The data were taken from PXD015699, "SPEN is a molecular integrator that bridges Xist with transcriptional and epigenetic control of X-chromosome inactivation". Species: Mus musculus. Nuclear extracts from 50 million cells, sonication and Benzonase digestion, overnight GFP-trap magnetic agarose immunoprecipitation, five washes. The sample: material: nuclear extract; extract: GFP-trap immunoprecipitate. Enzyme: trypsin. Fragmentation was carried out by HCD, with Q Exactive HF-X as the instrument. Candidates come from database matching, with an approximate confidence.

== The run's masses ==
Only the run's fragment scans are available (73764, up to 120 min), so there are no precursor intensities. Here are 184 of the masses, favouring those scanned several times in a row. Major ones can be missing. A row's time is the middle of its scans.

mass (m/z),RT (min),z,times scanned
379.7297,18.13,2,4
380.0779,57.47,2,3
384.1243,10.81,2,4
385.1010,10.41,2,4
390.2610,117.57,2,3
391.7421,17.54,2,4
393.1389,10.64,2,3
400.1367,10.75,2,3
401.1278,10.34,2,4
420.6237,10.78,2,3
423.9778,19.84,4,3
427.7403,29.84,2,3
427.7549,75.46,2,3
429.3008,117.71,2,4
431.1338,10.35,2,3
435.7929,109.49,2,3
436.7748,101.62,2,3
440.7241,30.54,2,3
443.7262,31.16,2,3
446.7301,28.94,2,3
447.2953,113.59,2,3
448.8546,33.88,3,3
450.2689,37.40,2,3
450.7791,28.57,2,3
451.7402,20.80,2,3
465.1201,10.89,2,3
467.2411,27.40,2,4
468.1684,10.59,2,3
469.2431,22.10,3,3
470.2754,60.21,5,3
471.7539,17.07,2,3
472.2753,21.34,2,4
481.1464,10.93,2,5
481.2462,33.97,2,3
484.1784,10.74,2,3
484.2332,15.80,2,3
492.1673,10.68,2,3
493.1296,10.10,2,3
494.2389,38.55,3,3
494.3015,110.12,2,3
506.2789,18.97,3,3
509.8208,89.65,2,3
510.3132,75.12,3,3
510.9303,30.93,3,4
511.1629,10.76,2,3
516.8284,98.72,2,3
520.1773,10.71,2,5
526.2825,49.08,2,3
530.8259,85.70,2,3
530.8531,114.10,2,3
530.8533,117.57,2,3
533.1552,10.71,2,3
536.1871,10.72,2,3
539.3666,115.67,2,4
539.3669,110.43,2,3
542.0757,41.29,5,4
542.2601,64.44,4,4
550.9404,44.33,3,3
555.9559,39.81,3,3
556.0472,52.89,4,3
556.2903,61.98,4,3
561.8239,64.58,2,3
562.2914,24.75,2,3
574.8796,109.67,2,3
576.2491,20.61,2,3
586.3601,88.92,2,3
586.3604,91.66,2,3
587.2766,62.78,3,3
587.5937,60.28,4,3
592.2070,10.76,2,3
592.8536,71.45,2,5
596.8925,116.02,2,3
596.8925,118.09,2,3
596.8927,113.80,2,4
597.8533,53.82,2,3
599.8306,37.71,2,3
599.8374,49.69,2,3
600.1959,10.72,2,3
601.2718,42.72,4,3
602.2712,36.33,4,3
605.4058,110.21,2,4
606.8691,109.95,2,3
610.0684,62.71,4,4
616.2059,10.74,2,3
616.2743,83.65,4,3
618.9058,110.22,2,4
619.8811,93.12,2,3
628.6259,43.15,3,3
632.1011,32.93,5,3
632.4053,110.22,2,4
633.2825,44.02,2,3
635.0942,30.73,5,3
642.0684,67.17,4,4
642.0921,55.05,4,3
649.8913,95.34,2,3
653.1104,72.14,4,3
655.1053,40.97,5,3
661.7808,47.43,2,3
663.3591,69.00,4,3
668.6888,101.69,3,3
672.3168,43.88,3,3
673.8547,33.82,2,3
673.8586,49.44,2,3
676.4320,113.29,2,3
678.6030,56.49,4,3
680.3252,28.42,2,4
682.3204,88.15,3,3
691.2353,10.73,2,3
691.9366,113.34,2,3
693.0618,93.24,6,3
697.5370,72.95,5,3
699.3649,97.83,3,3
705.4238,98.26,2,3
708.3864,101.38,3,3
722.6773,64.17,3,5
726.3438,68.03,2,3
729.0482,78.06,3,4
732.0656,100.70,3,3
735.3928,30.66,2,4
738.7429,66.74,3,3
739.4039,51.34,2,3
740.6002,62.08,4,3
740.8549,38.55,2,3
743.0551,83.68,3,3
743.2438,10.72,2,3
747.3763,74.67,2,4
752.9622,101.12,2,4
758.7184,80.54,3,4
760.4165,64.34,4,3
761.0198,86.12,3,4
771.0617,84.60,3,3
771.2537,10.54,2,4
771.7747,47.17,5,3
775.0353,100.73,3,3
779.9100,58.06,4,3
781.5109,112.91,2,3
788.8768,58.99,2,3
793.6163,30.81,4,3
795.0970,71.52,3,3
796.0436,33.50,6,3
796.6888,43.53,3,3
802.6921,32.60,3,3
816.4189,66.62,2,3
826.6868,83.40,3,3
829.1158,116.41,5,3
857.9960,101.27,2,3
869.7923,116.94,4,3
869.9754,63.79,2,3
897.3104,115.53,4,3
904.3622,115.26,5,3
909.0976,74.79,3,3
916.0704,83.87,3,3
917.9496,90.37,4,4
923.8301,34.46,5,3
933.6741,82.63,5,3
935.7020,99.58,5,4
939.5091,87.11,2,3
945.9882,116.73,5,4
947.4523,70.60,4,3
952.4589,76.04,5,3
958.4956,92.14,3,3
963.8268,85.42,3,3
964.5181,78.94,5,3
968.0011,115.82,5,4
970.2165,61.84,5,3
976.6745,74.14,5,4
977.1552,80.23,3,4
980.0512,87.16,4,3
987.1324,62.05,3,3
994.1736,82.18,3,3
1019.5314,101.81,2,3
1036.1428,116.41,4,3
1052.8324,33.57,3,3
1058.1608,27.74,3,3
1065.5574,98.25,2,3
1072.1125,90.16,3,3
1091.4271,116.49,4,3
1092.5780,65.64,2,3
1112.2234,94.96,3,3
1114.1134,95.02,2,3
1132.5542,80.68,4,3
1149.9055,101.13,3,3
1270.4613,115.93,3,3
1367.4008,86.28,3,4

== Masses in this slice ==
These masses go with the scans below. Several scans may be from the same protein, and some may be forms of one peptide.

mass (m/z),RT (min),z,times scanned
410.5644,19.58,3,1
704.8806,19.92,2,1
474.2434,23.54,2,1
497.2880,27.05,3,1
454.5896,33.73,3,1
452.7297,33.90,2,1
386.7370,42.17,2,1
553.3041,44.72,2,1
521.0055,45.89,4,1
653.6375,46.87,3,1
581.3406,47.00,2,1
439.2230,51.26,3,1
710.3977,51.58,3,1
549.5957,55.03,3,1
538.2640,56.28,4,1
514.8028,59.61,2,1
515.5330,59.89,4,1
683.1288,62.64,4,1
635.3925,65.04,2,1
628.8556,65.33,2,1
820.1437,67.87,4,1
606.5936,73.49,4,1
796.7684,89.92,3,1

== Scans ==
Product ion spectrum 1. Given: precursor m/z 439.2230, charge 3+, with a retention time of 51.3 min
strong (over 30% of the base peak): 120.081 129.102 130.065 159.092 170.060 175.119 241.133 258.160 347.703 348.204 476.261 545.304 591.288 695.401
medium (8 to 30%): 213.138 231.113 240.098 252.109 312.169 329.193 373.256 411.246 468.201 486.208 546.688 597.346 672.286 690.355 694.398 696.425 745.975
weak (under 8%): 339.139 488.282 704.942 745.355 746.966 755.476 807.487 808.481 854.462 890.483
Fragment assignments: {"175.119": "y1", "373.256": "y3", "488.282": "y4", "545.304": "y5", "252.109": "b2", "339.139": "b3", "486.208": "b4", "672.286": "b5", "468.201": "b4-H2O", "120.081": "Imm-F", "159.092": "Imm-W"}
Matches:
1. HNSFWVGDVVR - 99%
Protein: E3 ubiquitin-protein ligase MIB2 (Mib2, Q8R516)

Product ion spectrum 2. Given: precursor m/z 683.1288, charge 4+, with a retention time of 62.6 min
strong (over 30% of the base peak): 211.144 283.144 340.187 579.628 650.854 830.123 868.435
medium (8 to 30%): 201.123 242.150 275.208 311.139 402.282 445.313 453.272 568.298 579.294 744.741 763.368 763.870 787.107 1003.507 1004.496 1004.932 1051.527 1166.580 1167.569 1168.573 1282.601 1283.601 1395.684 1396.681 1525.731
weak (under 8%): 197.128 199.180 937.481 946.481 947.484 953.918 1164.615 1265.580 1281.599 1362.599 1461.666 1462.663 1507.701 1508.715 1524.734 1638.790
Fragment assignments: -
Matches: unidentified

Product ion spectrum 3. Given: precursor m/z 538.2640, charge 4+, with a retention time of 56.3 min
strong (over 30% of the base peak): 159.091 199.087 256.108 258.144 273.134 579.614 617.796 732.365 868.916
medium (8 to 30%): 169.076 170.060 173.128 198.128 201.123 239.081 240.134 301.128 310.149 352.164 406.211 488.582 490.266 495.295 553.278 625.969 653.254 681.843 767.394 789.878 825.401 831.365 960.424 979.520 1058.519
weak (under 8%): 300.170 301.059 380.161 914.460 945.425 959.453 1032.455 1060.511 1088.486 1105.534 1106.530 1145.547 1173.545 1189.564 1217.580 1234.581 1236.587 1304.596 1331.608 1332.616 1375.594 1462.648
Fragment assignments: {"406.211": "y3", "1105.534": "y8", "553.278": "y8^2+", "1234.581": "y9", "617.796": "y9^2+", "681.843": "y10^2+", "732.365": "y11^2+", "488.582": "y11^3+", "789.878": "y12^2+", "825.401": "y13^2+", "868.916": "y14^2+", "579.614": "y14^3+", "301.128": "b2", "625.969": "b15^3+", "258.144": "y2-NH3", "273.134": "a2", "173.128": "int. LS-CO", "201.123": "int. LS", "300.170": "int. WL", "159.091": "Imm-W", "1106.530": "y8 13C"}
Matches:
1. NWLSADTKEERDLWMQK - 99%
Protein: Anillin (Anln, Q8K298)

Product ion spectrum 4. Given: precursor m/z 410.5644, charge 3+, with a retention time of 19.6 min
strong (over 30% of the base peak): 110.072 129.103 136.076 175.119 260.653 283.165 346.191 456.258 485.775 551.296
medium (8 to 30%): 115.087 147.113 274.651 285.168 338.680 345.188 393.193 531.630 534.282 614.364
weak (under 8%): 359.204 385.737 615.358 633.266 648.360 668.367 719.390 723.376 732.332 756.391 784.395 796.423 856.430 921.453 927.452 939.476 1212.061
Fragment assignments: {"175.119": "y1", "614.364": "y6", "385.737": "y7^2+", "485.775": "y9^2+", "551.296": "y10^2+", "796.423": "b7-H2O"}
Matches:
1. KMAERPTAVAR - 95%
Protein: Anillin (Anln, Q8K298)

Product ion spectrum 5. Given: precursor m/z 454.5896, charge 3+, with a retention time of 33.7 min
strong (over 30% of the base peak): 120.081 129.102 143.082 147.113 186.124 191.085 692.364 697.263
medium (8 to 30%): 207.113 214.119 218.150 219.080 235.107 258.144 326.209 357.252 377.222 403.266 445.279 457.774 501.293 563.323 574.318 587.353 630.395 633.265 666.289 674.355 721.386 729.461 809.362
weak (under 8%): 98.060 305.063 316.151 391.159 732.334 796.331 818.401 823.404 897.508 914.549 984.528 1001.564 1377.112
Fragment assignments: {"147.113": "y1", "403.266": "y3", "630.395": "y5", "729.461": "y6", "914.549": "y8", "457.774": "y8^2+", "1001.564": "y9", "501.293": "y9^2+", "214.119": "b2", "129.102": "y1-H2O", "258.144": "y2-NH3", "897.508": "y8-NH3", "186.124": "a2", "120.081": "Imm-F"}
Matches:
1. NVFSGQVNIKQK - 99%
Protein: Anillin (Anln, Q8K298)

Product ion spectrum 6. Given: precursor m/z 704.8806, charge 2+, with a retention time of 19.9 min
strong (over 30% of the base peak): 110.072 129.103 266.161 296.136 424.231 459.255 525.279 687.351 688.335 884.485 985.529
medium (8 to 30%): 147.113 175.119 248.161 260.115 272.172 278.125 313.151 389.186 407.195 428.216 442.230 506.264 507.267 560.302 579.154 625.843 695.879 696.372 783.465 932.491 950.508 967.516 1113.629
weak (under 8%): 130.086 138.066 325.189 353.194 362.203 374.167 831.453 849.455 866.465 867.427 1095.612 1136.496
Fragment assignments: {"147.113": "y1", "248.161": "y2", "362.203": "y3", "459.255": "y4", "560.302": "y5", "884.485": "y8", "985.529": "y9", "1113.629": "y10", "625.843": "y11^2+", "296.136": "b3", "424.231": "b4", "525.279": "b5", "849.455": "b8", "950.508": "b9", "129.103": "y1-H2O", "130.086": "y1-NH3", "442.230": "y4-NH3", "967.516": "y9-H2O", "1095.612": "y10-H2O", "278.125": "b3-H2O", "507.267": "b5-H2O", "831.453": "b8-H2O", "932.491": "b9-H2O", "695.879": "p-H2O^2+", "696.372": "p-NH3^2+", "266.161": "int. HK", "313.151": "int. TPN", "325.189": "int. PNI", "353.194": "int. SHK", "110.072": "Imm-H"}
Matches:
1. ASHKTPNITPNTK - 99%
Protein: Anillin (Anln, Q8K298)

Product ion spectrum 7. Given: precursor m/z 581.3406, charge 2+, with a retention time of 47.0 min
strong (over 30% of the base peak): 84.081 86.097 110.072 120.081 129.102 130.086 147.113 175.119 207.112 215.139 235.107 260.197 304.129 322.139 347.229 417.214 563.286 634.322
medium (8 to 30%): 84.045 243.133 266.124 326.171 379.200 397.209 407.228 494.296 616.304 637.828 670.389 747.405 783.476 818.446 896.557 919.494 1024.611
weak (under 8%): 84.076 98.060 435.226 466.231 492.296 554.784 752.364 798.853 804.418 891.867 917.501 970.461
Fragment assignments: {"175.119": "y1", "670.389": "y6", "783.476": "y7", "896.557": "y8", "1024.611": "y9", "266.124": "b2", "492.296": "b4", "84.045": "Imm-Q-NH3", "86.097": "Imm-L/I", "110.072": "Imm-H"}
Matches:
1. HQLLPLVADR - 99%
Protein: E3 ubiquitin-protein ligase MIB2 (Mib2, Q8R516)
Further peaks fit a co-eluting peptide: EITALAPSTMK, charge 2, m/z 581.31; its peaks: y1 147.113, b2 243.133, y3 379.200, y4 466.231, y5 563.286, y6 634.322, y7 747.405, y8 818.446, y9 919.494

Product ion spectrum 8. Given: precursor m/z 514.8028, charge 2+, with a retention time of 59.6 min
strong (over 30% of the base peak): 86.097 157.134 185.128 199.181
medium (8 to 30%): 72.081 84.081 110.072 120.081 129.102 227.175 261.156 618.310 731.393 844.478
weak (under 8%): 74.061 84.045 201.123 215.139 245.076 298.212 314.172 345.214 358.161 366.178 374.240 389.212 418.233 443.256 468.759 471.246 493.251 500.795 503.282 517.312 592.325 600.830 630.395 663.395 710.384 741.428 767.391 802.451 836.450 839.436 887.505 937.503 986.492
Fragment assignments: {"261.156": "y2", "374.240": "y3", "503.282": "y4", "618.310": "y5", "731.393": "y6", "844.478": "y7", "185.128": "b2", "298.212": "b3", "129.102": "y1-H2O", "157.134": "a2", "199.181": "int. LL-CO", "227.175": "int. LL", "245.076": "int. DE", "358.161": "int. IDE", "471.246": "int. LIDE", "84.045": "Imm-E-H2O", "84.081": "Imm-K-NH3", "86.097": "Imm-L/I"}
Matches:
1. ALLIDELNK - 99%
Protein: Anillin (Anln, Q8K298)

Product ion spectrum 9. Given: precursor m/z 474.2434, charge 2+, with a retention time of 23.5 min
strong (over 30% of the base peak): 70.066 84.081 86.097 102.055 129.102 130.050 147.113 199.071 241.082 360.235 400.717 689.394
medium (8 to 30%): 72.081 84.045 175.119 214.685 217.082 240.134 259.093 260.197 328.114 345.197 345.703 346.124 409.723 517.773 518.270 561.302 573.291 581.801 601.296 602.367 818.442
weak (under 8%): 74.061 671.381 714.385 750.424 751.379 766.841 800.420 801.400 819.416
Fragment assignments: {"147.113": "y1", "360.235": "y3", "602.367": "y5", "689.394": "y6", "818.442": "y7", "409.723": "y7^2+", "130.050": "b1", "259.093": "b2", "346.124": "b3", "129.102": "y1-H2O", "671.381": "y6-H2O", "800.420": "y7-H2O", "400.717": "y7-H2O^2+", "241.082": "b2-H2O", "328.114": "b3-H2O", "102.055": "a1", "199.071": "int. ES-H2O", "217.082": "int. ES", "84.045": "Imm-E-H2O", "84.081": "Imm-K-NH3", "86.097": "Imm-L/I"}
Matches:
1. [Acetyl]-SESELGRK - 99%
Protein: MICOS complex subunit Mic10 (Micos10, Q7TNS2)

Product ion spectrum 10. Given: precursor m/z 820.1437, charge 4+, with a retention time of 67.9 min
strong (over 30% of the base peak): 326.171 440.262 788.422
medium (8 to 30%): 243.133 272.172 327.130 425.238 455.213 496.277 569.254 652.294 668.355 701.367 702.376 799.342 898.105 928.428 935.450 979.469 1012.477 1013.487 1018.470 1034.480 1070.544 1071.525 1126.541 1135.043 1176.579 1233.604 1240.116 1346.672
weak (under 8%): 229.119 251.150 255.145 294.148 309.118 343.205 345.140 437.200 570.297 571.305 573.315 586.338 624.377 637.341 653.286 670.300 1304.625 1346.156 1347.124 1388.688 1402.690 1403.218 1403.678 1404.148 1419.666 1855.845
Fragment assignments: -
Matches: not identified

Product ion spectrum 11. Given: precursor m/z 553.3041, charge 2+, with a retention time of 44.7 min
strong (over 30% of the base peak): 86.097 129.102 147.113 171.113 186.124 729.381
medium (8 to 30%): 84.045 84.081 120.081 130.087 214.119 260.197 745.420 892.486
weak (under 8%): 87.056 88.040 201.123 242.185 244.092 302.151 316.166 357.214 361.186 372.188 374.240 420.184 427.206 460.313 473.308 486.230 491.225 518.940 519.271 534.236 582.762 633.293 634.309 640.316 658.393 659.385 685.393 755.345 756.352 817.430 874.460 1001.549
Against scan 5, the neutral mass is about 256.15 Da lighter. The peaks in common include that scan's b2 and y1. Shifted by that mass: scan 5's y5 to 374.240 (y3 here), y6 to 473.308 (y4 here), y8 to 658.393 (y6 here), y9 to 745.420 (y7 here).
Fragment assignments: {"147.113": "y1", "260.197": "y2", "374.240": "y3", "473.308": "y4", "658.393": "y6", "745.420": "y7", "892.486": "y8", "214.119": "b2", "361.186": "b3", "633.293": "b6", "129.102": "y1-H2O", "130.087": "y1-NH3", "242.185": "y2-H2O", "357.214": "y3-NH3", "87.056": "a1", "186.124": "a2", "372.188": "int. SGQV", "84.045": "Imm-Q-NH3", "84.081": "Imm-K-NH3", "86.097": "Imm-L/I", "120.081": "Imm-F"}
Matches:
1. NVFSGQVNIK - 99%
Protein: Anillin (Anln, Q8K298)

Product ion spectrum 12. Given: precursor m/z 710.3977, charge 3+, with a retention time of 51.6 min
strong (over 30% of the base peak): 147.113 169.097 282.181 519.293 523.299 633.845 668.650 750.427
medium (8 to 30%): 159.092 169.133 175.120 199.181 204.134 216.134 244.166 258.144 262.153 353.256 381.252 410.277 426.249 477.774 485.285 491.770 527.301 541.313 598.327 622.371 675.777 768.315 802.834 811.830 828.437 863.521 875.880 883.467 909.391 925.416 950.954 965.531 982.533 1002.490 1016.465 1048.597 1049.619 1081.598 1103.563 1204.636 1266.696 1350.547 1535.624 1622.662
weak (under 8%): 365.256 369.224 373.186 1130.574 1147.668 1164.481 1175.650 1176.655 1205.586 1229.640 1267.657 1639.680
Fragment assignments: {"175.120": "y1", "369.224": "y3", "426.249": "y4", "523.299": "y5", "262.153": "y5^2+", "622.371": "y6", "750.427": "y7", "863.521": "y8", "1048.597": "y10", "1147.668": "y11", "883.467": "b8", "982.533": "b9", "491.770": "b9^2+", "1081.598": "b10", "541.313": "b10^2+", "598.327": "b11^2+", "1266.696": "b12", "633.845": "b12^2+"}
Matches:
1. KLRPDGSEVVNAIQVPGPPR - 99%
Protein: E3 ubiquitin-protein ligase MIB2 (Mib2, Q8R516)

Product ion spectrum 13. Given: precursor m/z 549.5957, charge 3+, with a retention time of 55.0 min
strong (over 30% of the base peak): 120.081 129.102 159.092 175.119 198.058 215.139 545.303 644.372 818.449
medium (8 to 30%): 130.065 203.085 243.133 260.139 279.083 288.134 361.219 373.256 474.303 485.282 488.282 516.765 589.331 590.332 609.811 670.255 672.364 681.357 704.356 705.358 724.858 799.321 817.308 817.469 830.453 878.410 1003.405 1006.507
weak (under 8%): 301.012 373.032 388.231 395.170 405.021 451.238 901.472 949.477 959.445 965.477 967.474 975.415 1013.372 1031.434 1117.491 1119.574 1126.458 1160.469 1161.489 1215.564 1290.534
Compared with scan 1, the neutral mass is about 331.12 Da heavier. The peaks in common include that scan's y1, y3, y4 and y5. Moved by the same mass: scan 1's b3 to 670.255 (b6 here), b5 to 1003.405 (b8 here).
Fragment assignments: {"175.119": "y1", "373.256": "y3", "488.282": "y4", "545.303": "y5", "644.372": "y6", "830.453": "y7", "203.085": "b2", "670.255": "b6", "1003.405": "b8", "799.321": "b7-H2O", "975.415": "a8", "120.081": "Imm-F", "159.092": "Imm-W"}
Matches:
1. MAEHNSFWVGDVVR - 99%
Protein: a variant or close relative of E3 ubiquitin-protein ligase MIB2 (Mib2, Q8R516)
Further peaks fit a co-eluting peptide: MM[Oxidation]LDDIVSR, charge 2, m/z 548.26; its peaks: b2 279.083, y3 361.219, y4 474.303, y5 589.331, y6 704.356

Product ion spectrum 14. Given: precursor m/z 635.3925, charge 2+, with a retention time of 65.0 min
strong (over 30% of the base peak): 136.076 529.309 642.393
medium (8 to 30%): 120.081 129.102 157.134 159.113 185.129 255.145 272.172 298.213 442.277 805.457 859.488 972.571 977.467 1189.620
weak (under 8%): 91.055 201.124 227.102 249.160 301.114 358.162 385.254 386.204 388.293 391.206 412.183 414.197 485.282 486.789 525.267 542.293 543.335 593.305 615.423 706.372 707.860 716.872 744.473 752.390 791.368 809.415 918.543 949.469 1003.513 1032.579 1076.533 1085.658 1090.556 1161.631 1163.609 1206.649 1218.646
Relative to scan 8, the neutral mass is about 241.18 Da heavier. The peaks in common include that scan's b2 and b3. Moved by the same mass: that scan's y3 to 615.423 (y5 here), y5 to 859.488 (y7 here), y6 to 972.571 (y8 here), y7 to 1085.658 (y9 here).
Fragment assignments: {"388.293": "y3", "615.423": "y5", "859.488": "y7", "972.571": "y8", "486.789": "y8^2+", "1085.658": "y9", "543.335": "y9^2+", "185.129": "b2", "298.213": "b3", "129.102": "y1-H2O", "157.134": "a2"}
Matches:
1. ALLIDELNKLK - 99%
Protein: Anillin (Anln, Q8K298)

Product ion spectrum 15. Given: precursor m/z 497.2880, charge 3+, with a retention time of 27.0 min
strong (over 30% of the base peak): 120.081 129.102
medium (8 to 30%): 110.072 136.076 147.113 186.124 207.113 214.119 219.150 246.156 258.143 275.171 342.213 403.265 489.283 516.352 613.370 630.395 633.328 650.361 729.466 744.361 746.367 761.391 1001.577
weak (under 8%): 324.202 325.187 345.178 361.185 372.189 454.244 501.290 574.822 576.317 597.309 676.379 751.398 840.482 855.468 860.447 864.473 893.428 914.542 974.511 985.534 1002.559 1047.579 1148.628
Against scan 5, the neutral mass is about 128.10 Da heavier. Shared peaks include that scan's y1, y3, y5, y6, y8, y9 and y9^2+. Moved by the same mass: scan 5's b2 to 342.213 (b3 here).
Fragment assignments: {"147.113": "y1", "275.171": "y2", "403.265": "y3", "516.352": "y4", "630.395": "y5", "729.466": "y6", "914.542": "y8", "1001.577": "y9", "501.290": "y9^2+", "1148.628": "y10", "574.822": "y10^2+", "342.213": "b3", "489.283": "b4", "576.317": "b5", "633.328": "b6", "761.391": "b7", "860.447": "b8", "974.511": "b9", "129.102": "y1-H2O", "258.143": "y2-NH3", "613.370": "y5-NH3", "840.482": "y7-NH3", "324.202": "b3-H2O", "325.187": "b3-NH3", "744.361": "b7-NH3", "372.189": "b7-H2O^2+", "186.124": "int. NV-CO", "214.119": "int. NV", "361.185": "int. NVF", "120.081": "Imm-F"}
Matches:
1. KNVFSGQVNIKQK - 99%
Protein: Anillin (Anln, Q8K298)

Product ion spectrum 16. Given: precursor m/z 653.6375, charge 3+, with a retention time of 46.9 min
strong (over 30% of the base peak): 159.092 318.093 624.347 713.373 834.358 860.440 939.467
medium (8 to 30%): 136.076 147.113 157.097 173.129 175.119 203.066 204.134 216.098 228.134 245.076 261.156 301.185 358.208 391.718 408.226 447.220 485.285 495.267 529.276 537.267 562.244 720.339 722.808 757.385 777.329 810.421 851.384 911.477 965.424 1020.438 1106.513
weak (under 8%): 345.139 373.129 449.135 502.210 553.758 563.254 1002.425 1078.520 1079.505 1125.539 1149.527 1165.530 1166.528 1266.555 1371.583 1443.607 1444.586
Fragment assignments: {"147.113": "y1", "204.134": "y2", "447.220": "y5", "562.244": "y6", "777.329": "y8", "834.358": "y9", "1020.438": "y10", "624.347": "b6", "810.421": "b7", "939.467": "b8", "1125.539": "b9", "1002.425": "y10-H2O", "502.210": "y10-NH3^2+", "1165.530": "b10-NH3", "911.477": "a8", "159.092": "Imm-W", "1166.528": "b10-NH3 13C"}
Matches:
1. VVRGPDWEWGSQDGGEGK - 99%
Protein: E3 ubiquitin-protein ligase MIB2 (Mib2, Q8R516)
Further peaks fit a co-eluting peptide: SQEEPKDTFEHDPSESIDEFNK, charge 4, m/z 652.79; its peaks: b2 216.098, y2 261.156, b3 345.139, y3 408.226, y4 537.267, b12 1443.607

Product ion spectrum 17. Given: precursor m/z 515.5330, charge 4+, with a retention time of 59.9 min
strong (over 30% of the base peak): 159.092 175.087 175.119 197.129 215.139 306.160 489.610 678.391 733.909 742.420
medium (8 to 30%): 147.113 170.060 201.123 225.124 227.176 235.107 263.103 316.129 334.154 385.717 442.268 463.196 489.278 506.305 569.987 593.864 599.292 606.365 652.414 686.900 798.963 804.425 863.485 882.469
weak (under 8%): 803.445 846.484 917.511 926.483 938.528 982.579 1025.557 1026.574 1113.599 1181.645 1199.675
Fragment assignments: {"175.119": "y1", "385.717": "y6^2+", "506.305": "y8^2+", "606.365": "y10^2+", "678.391": "y12^2+", "742.420": "y13^2+", "798.963": "y14^2+", "863.485": "y15^2+", "334.154": "b2", "463.196": "b3", "733.909": "y13-NH3^2+", "306.160": "a2", "201.123": "int. SL", "316.129": "int. WE", "159.092": "Imm-W"}
Matches:
1. FWEIQGSSLKIPNVERR - 99%
Protein: Lysine-specific demethylase 5C (Kdm5c, P41230)

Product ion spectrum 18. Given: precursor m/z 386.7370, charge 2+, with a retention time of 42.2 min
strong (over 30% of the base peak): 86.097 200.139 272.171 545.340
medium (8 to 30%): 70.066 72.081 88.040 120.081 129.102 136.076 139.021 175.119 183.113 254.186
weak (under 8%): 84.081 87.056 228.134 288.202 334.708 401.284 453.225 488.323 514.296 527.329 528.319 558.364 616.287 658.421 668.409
Fragment assignments: {"175.119": "y1", "288.202": "y2", "401.284": "y3", "488.323": "y4", "545.340": "y5", "658.421": "y6", "228.134": "b2", "527.329": "y5-H2O", "87.056": "a1", "200.139": "a2", "86.097": "Imm-L/I"}
Matches:
1. NIGSLLR - 98%
Protein: Lysine-specific demethylase 5C (Kdm5c, P41230) (or a close relative)

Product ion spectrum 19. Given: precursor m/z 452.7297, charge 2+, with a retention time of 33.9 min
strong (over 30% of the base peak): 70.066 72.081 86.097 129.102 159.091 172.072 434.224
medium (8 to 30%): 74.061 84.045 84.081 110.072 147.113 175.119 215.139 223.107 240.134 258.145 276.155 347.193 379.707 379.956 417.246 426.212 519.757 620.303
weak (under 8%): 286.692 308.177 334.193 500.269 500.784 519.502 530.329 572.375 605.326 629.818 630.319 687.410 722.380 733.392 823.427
Fragment assignments: {"147.113": "y1", "276.155": "y2", "347.193": "y3", "434.224": "y4", "620.303": "y5", "733.392": "y6", "172.072": "b2", "129.102": "y1-H2O", "258.145": "y2-H2O", "84.045": "Imm-E-H2O", "84.081": "Imm-K-NH3", "86.097": "Imm-L/I", "159.091": "Imm-W"}
Matches:
1. GNLWSAEK - 99%
Protein: Anillin (Anln, Q8K298)

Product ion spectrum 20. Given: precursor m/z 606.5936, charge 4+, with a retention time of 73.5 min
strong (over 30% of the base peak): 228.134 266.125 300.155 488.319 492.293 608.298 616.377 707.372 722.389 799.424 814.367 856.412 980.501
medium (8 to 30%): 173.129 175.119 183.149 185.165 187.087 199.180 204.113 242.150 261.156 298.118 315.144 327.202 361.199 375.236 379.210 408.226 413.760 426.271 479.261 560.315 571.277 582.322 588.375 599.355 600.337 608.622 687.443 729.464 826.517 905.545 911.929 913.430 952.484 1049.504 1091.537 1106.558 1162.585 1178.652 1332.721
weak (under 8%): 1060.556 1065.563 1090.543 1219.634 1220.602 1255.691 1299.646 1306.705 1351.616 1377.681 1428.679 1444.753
Relative to scan 7, this peptide measures about 1261.68 Da heavier. The peaks in common include scan 7's b2, b4 and y1.
Fragment assignments: {"175.119": "y1", "375.236": "y3", "488.319": "y4", "616.377": "y5", "729.464": "y6", "826.517": "y7", "413.760": "y7^2+", "266.125": "b2", "379.210": "b3", "492.293": "b4", "722.389": "b14^2+", "799.424": "b16^2+", "599.355": "y5-NH3", "361.199": "b3-H2O"}
Matches:
1. HQLLPLVADRAGGDPGPLQLLSR - 90%
Protein: E3 ubiquitin-protein ligase MIB2 (Mib2, Q8R516)

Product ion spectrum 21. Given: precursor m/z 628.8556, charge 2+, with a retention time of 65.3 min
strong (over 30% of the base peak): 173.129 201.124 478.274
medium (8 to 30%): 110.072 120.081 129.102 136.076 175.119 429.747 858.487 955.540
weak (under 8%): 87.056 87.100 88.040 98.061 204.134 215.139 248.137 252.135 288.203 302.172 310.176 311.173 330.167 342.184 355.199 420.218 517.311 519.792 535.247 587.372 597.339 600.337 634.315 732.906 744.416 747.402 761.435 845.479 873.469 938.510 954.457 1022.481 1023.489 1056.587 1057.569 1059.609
Fragment assignments: {"175.119": "y1", "517.311": "y5", "761.435": "y7", "858.487": "y8", "429.747": "y8^2+", "955.540": "y9", "478.274": "y9^2+", "1056.587": "y10", "201.124": "b2", "302.172": "b3", "938.510": "y9-NH3", "519.792": "y10-H2O^2+", "173.129": "a2", "215.139": "int. LT", "342.184": "int. PML"}
Matches:
1. SLTPPMLSGVVR - 99%
Protein: F-box/LRR-repeat protein 19 (Fbxl19, Q6PB97)

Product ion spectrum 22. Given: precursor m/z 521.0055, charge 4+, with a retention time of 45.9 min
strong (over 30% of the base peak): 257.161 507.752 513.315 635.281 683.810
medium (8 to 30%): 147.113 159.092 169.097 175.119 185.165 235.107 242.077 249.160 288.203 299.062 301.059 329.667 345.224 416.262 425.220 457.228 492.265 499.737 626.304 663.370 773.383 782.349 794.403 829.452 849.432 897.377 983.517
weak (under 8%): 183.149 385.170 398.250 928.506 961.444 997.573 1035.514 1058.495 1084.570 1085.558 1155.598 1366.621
Fragment assignments: {"175.119": "y1", "345.224": "y3", "416.262": "y4", "513.315": "y5", "257.161": "y5^2+", "398.250": "b3", "663.370": "b6", "849.432": "b8", "425.220": "b8^2+", "1035.514": "b9", "626.304": "b11^2+", "1366.621": "b12", "683.810": "b12^2+", "169.097": "int. AP", "159.092": "Imm-W"}
Matches:
1. RLQAGHGEWTDDMAPALGR - 98%
Protein: E3 ubiquitin-protein ligase MIB2 (Mib2, Q8R516)

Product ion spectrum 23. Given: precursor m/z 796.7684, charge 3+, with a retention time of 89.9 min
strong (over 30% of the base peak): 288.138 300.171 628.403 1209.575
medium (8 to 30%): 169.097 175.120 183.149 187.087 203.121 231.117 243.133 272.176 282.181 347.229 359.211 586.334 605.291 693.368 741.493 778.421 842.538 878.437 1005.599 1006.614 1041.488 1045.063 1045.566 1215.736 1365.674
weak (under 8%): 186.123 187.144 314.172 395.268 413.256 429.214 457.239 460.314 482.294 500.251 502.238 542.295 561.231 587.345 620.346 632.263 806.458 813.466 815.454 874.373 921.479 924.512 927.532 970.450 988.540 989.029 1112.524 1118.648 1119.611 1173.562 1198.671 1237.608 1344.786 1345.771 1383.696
Fragment assignments: {"347.229": "y3", "460.314": "y4", "628.403": "y6", "741.493": "y7", "842.538": "y8", "1005.599": "y9", "1215.736": "y11", "1344.786": "y12", "988.540": "y18^2+", "1045.063": "y19^2+", "300.171": "b2", "413.256": "b3", "542.295": "b4", "1173.562": "b10", "1383.696": "b12", "1365.674": "b12-H2O", "272.176": "a2", "282.181": "int. LPA", "314.172": "int. LEA", "395.268": "int. LPAI", "429.214": "int. WLE", "482.294": "int. PAIIS", "500.251": "int. WLEA", "1045.566": "y19^2+ 13C"}
Matches:
1. LWLEAMDGKEPIYTLPAIISK - 99%
Protein: Rho GTPase-activating protein 42 (Arhgap42, B2RQE8)

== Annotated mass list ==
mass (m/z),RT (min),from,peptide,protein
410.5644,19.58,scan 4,KMAERPTAVAR,Anln
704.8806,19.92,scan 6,ASHKTPNITPNTK,Anln
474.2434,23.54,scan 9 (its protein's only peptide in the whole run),[Acetyl]-SESELGRK,Micos10 (rests on one peptide)
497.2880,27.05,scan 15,KNVFSGQVNIKQK,Anln
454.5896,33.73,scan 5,NVFSGQVNIKQK,Anln
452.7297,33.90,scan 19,GNLWSAEK,Anln
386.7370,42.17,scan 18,NIGSLLR,Kdm5c (or a close relative)
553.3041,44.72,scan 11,NVFSGQVNIK,Anln
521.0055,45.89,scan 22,RLQAGHGEWTDDMAPALGR,Mib2
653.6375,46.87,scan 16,VVRGPDWEWGSQDGGEGK,Mib2
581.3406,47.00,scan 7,HQLLPLVADR,Mib2
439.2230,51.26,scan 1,HNSFWVGDVVR,Mib2
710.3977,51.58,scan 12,KLRPDGSEVVNAIQVPGPPR,Mib2
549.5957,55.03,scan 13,MAEHNSFWVGDVVR,a variant or close relative of Mib2
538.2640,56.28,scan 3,NWLSADTKEERDLWMQK,Anln
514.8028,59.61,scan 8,ALLIDELNK,Anln
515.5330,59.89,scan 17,FWEIQGSSLKIPNVERR,Kdm5c
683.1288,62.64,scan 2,unassigned,-
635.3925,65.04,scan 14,ALLIDELNKLK,Anln
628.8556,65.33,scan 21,SLTPPMLSGVVR,Fbxl19
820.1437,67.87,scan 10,unassigned,-
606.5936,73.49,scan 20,HQLLPLVADRAGGDPGPLQLLSR,Mib2
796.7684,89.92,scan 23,LWLEAMDGKEPIYTLPAIISK,Arhgap42

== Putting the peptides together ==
- Scans 1, 7, 12, 13, 16, 20 and 22: 7 peptides of E3 ubiquitin-protein ligase MIB2 (Mib2, Q8R516) or of its close relatives.
- Scans 3, 4, 5, 6, 8, 11, 14, 15 and 19: 9 peptides of Anillin (Anln, Q8K298). These scans cover residues 22-32, 388-400, 440-447, 702-714, 766-776 and 1082-1098 of its 1121 residues.
- Scans 17 and 18: 2 peptides of Lysine-specific demethylase 5C (Kdm5c, P41230). These scans cover residues 92-108 and 148-154 of its 1554 residues. 1 of the peptides could also come from a close relative.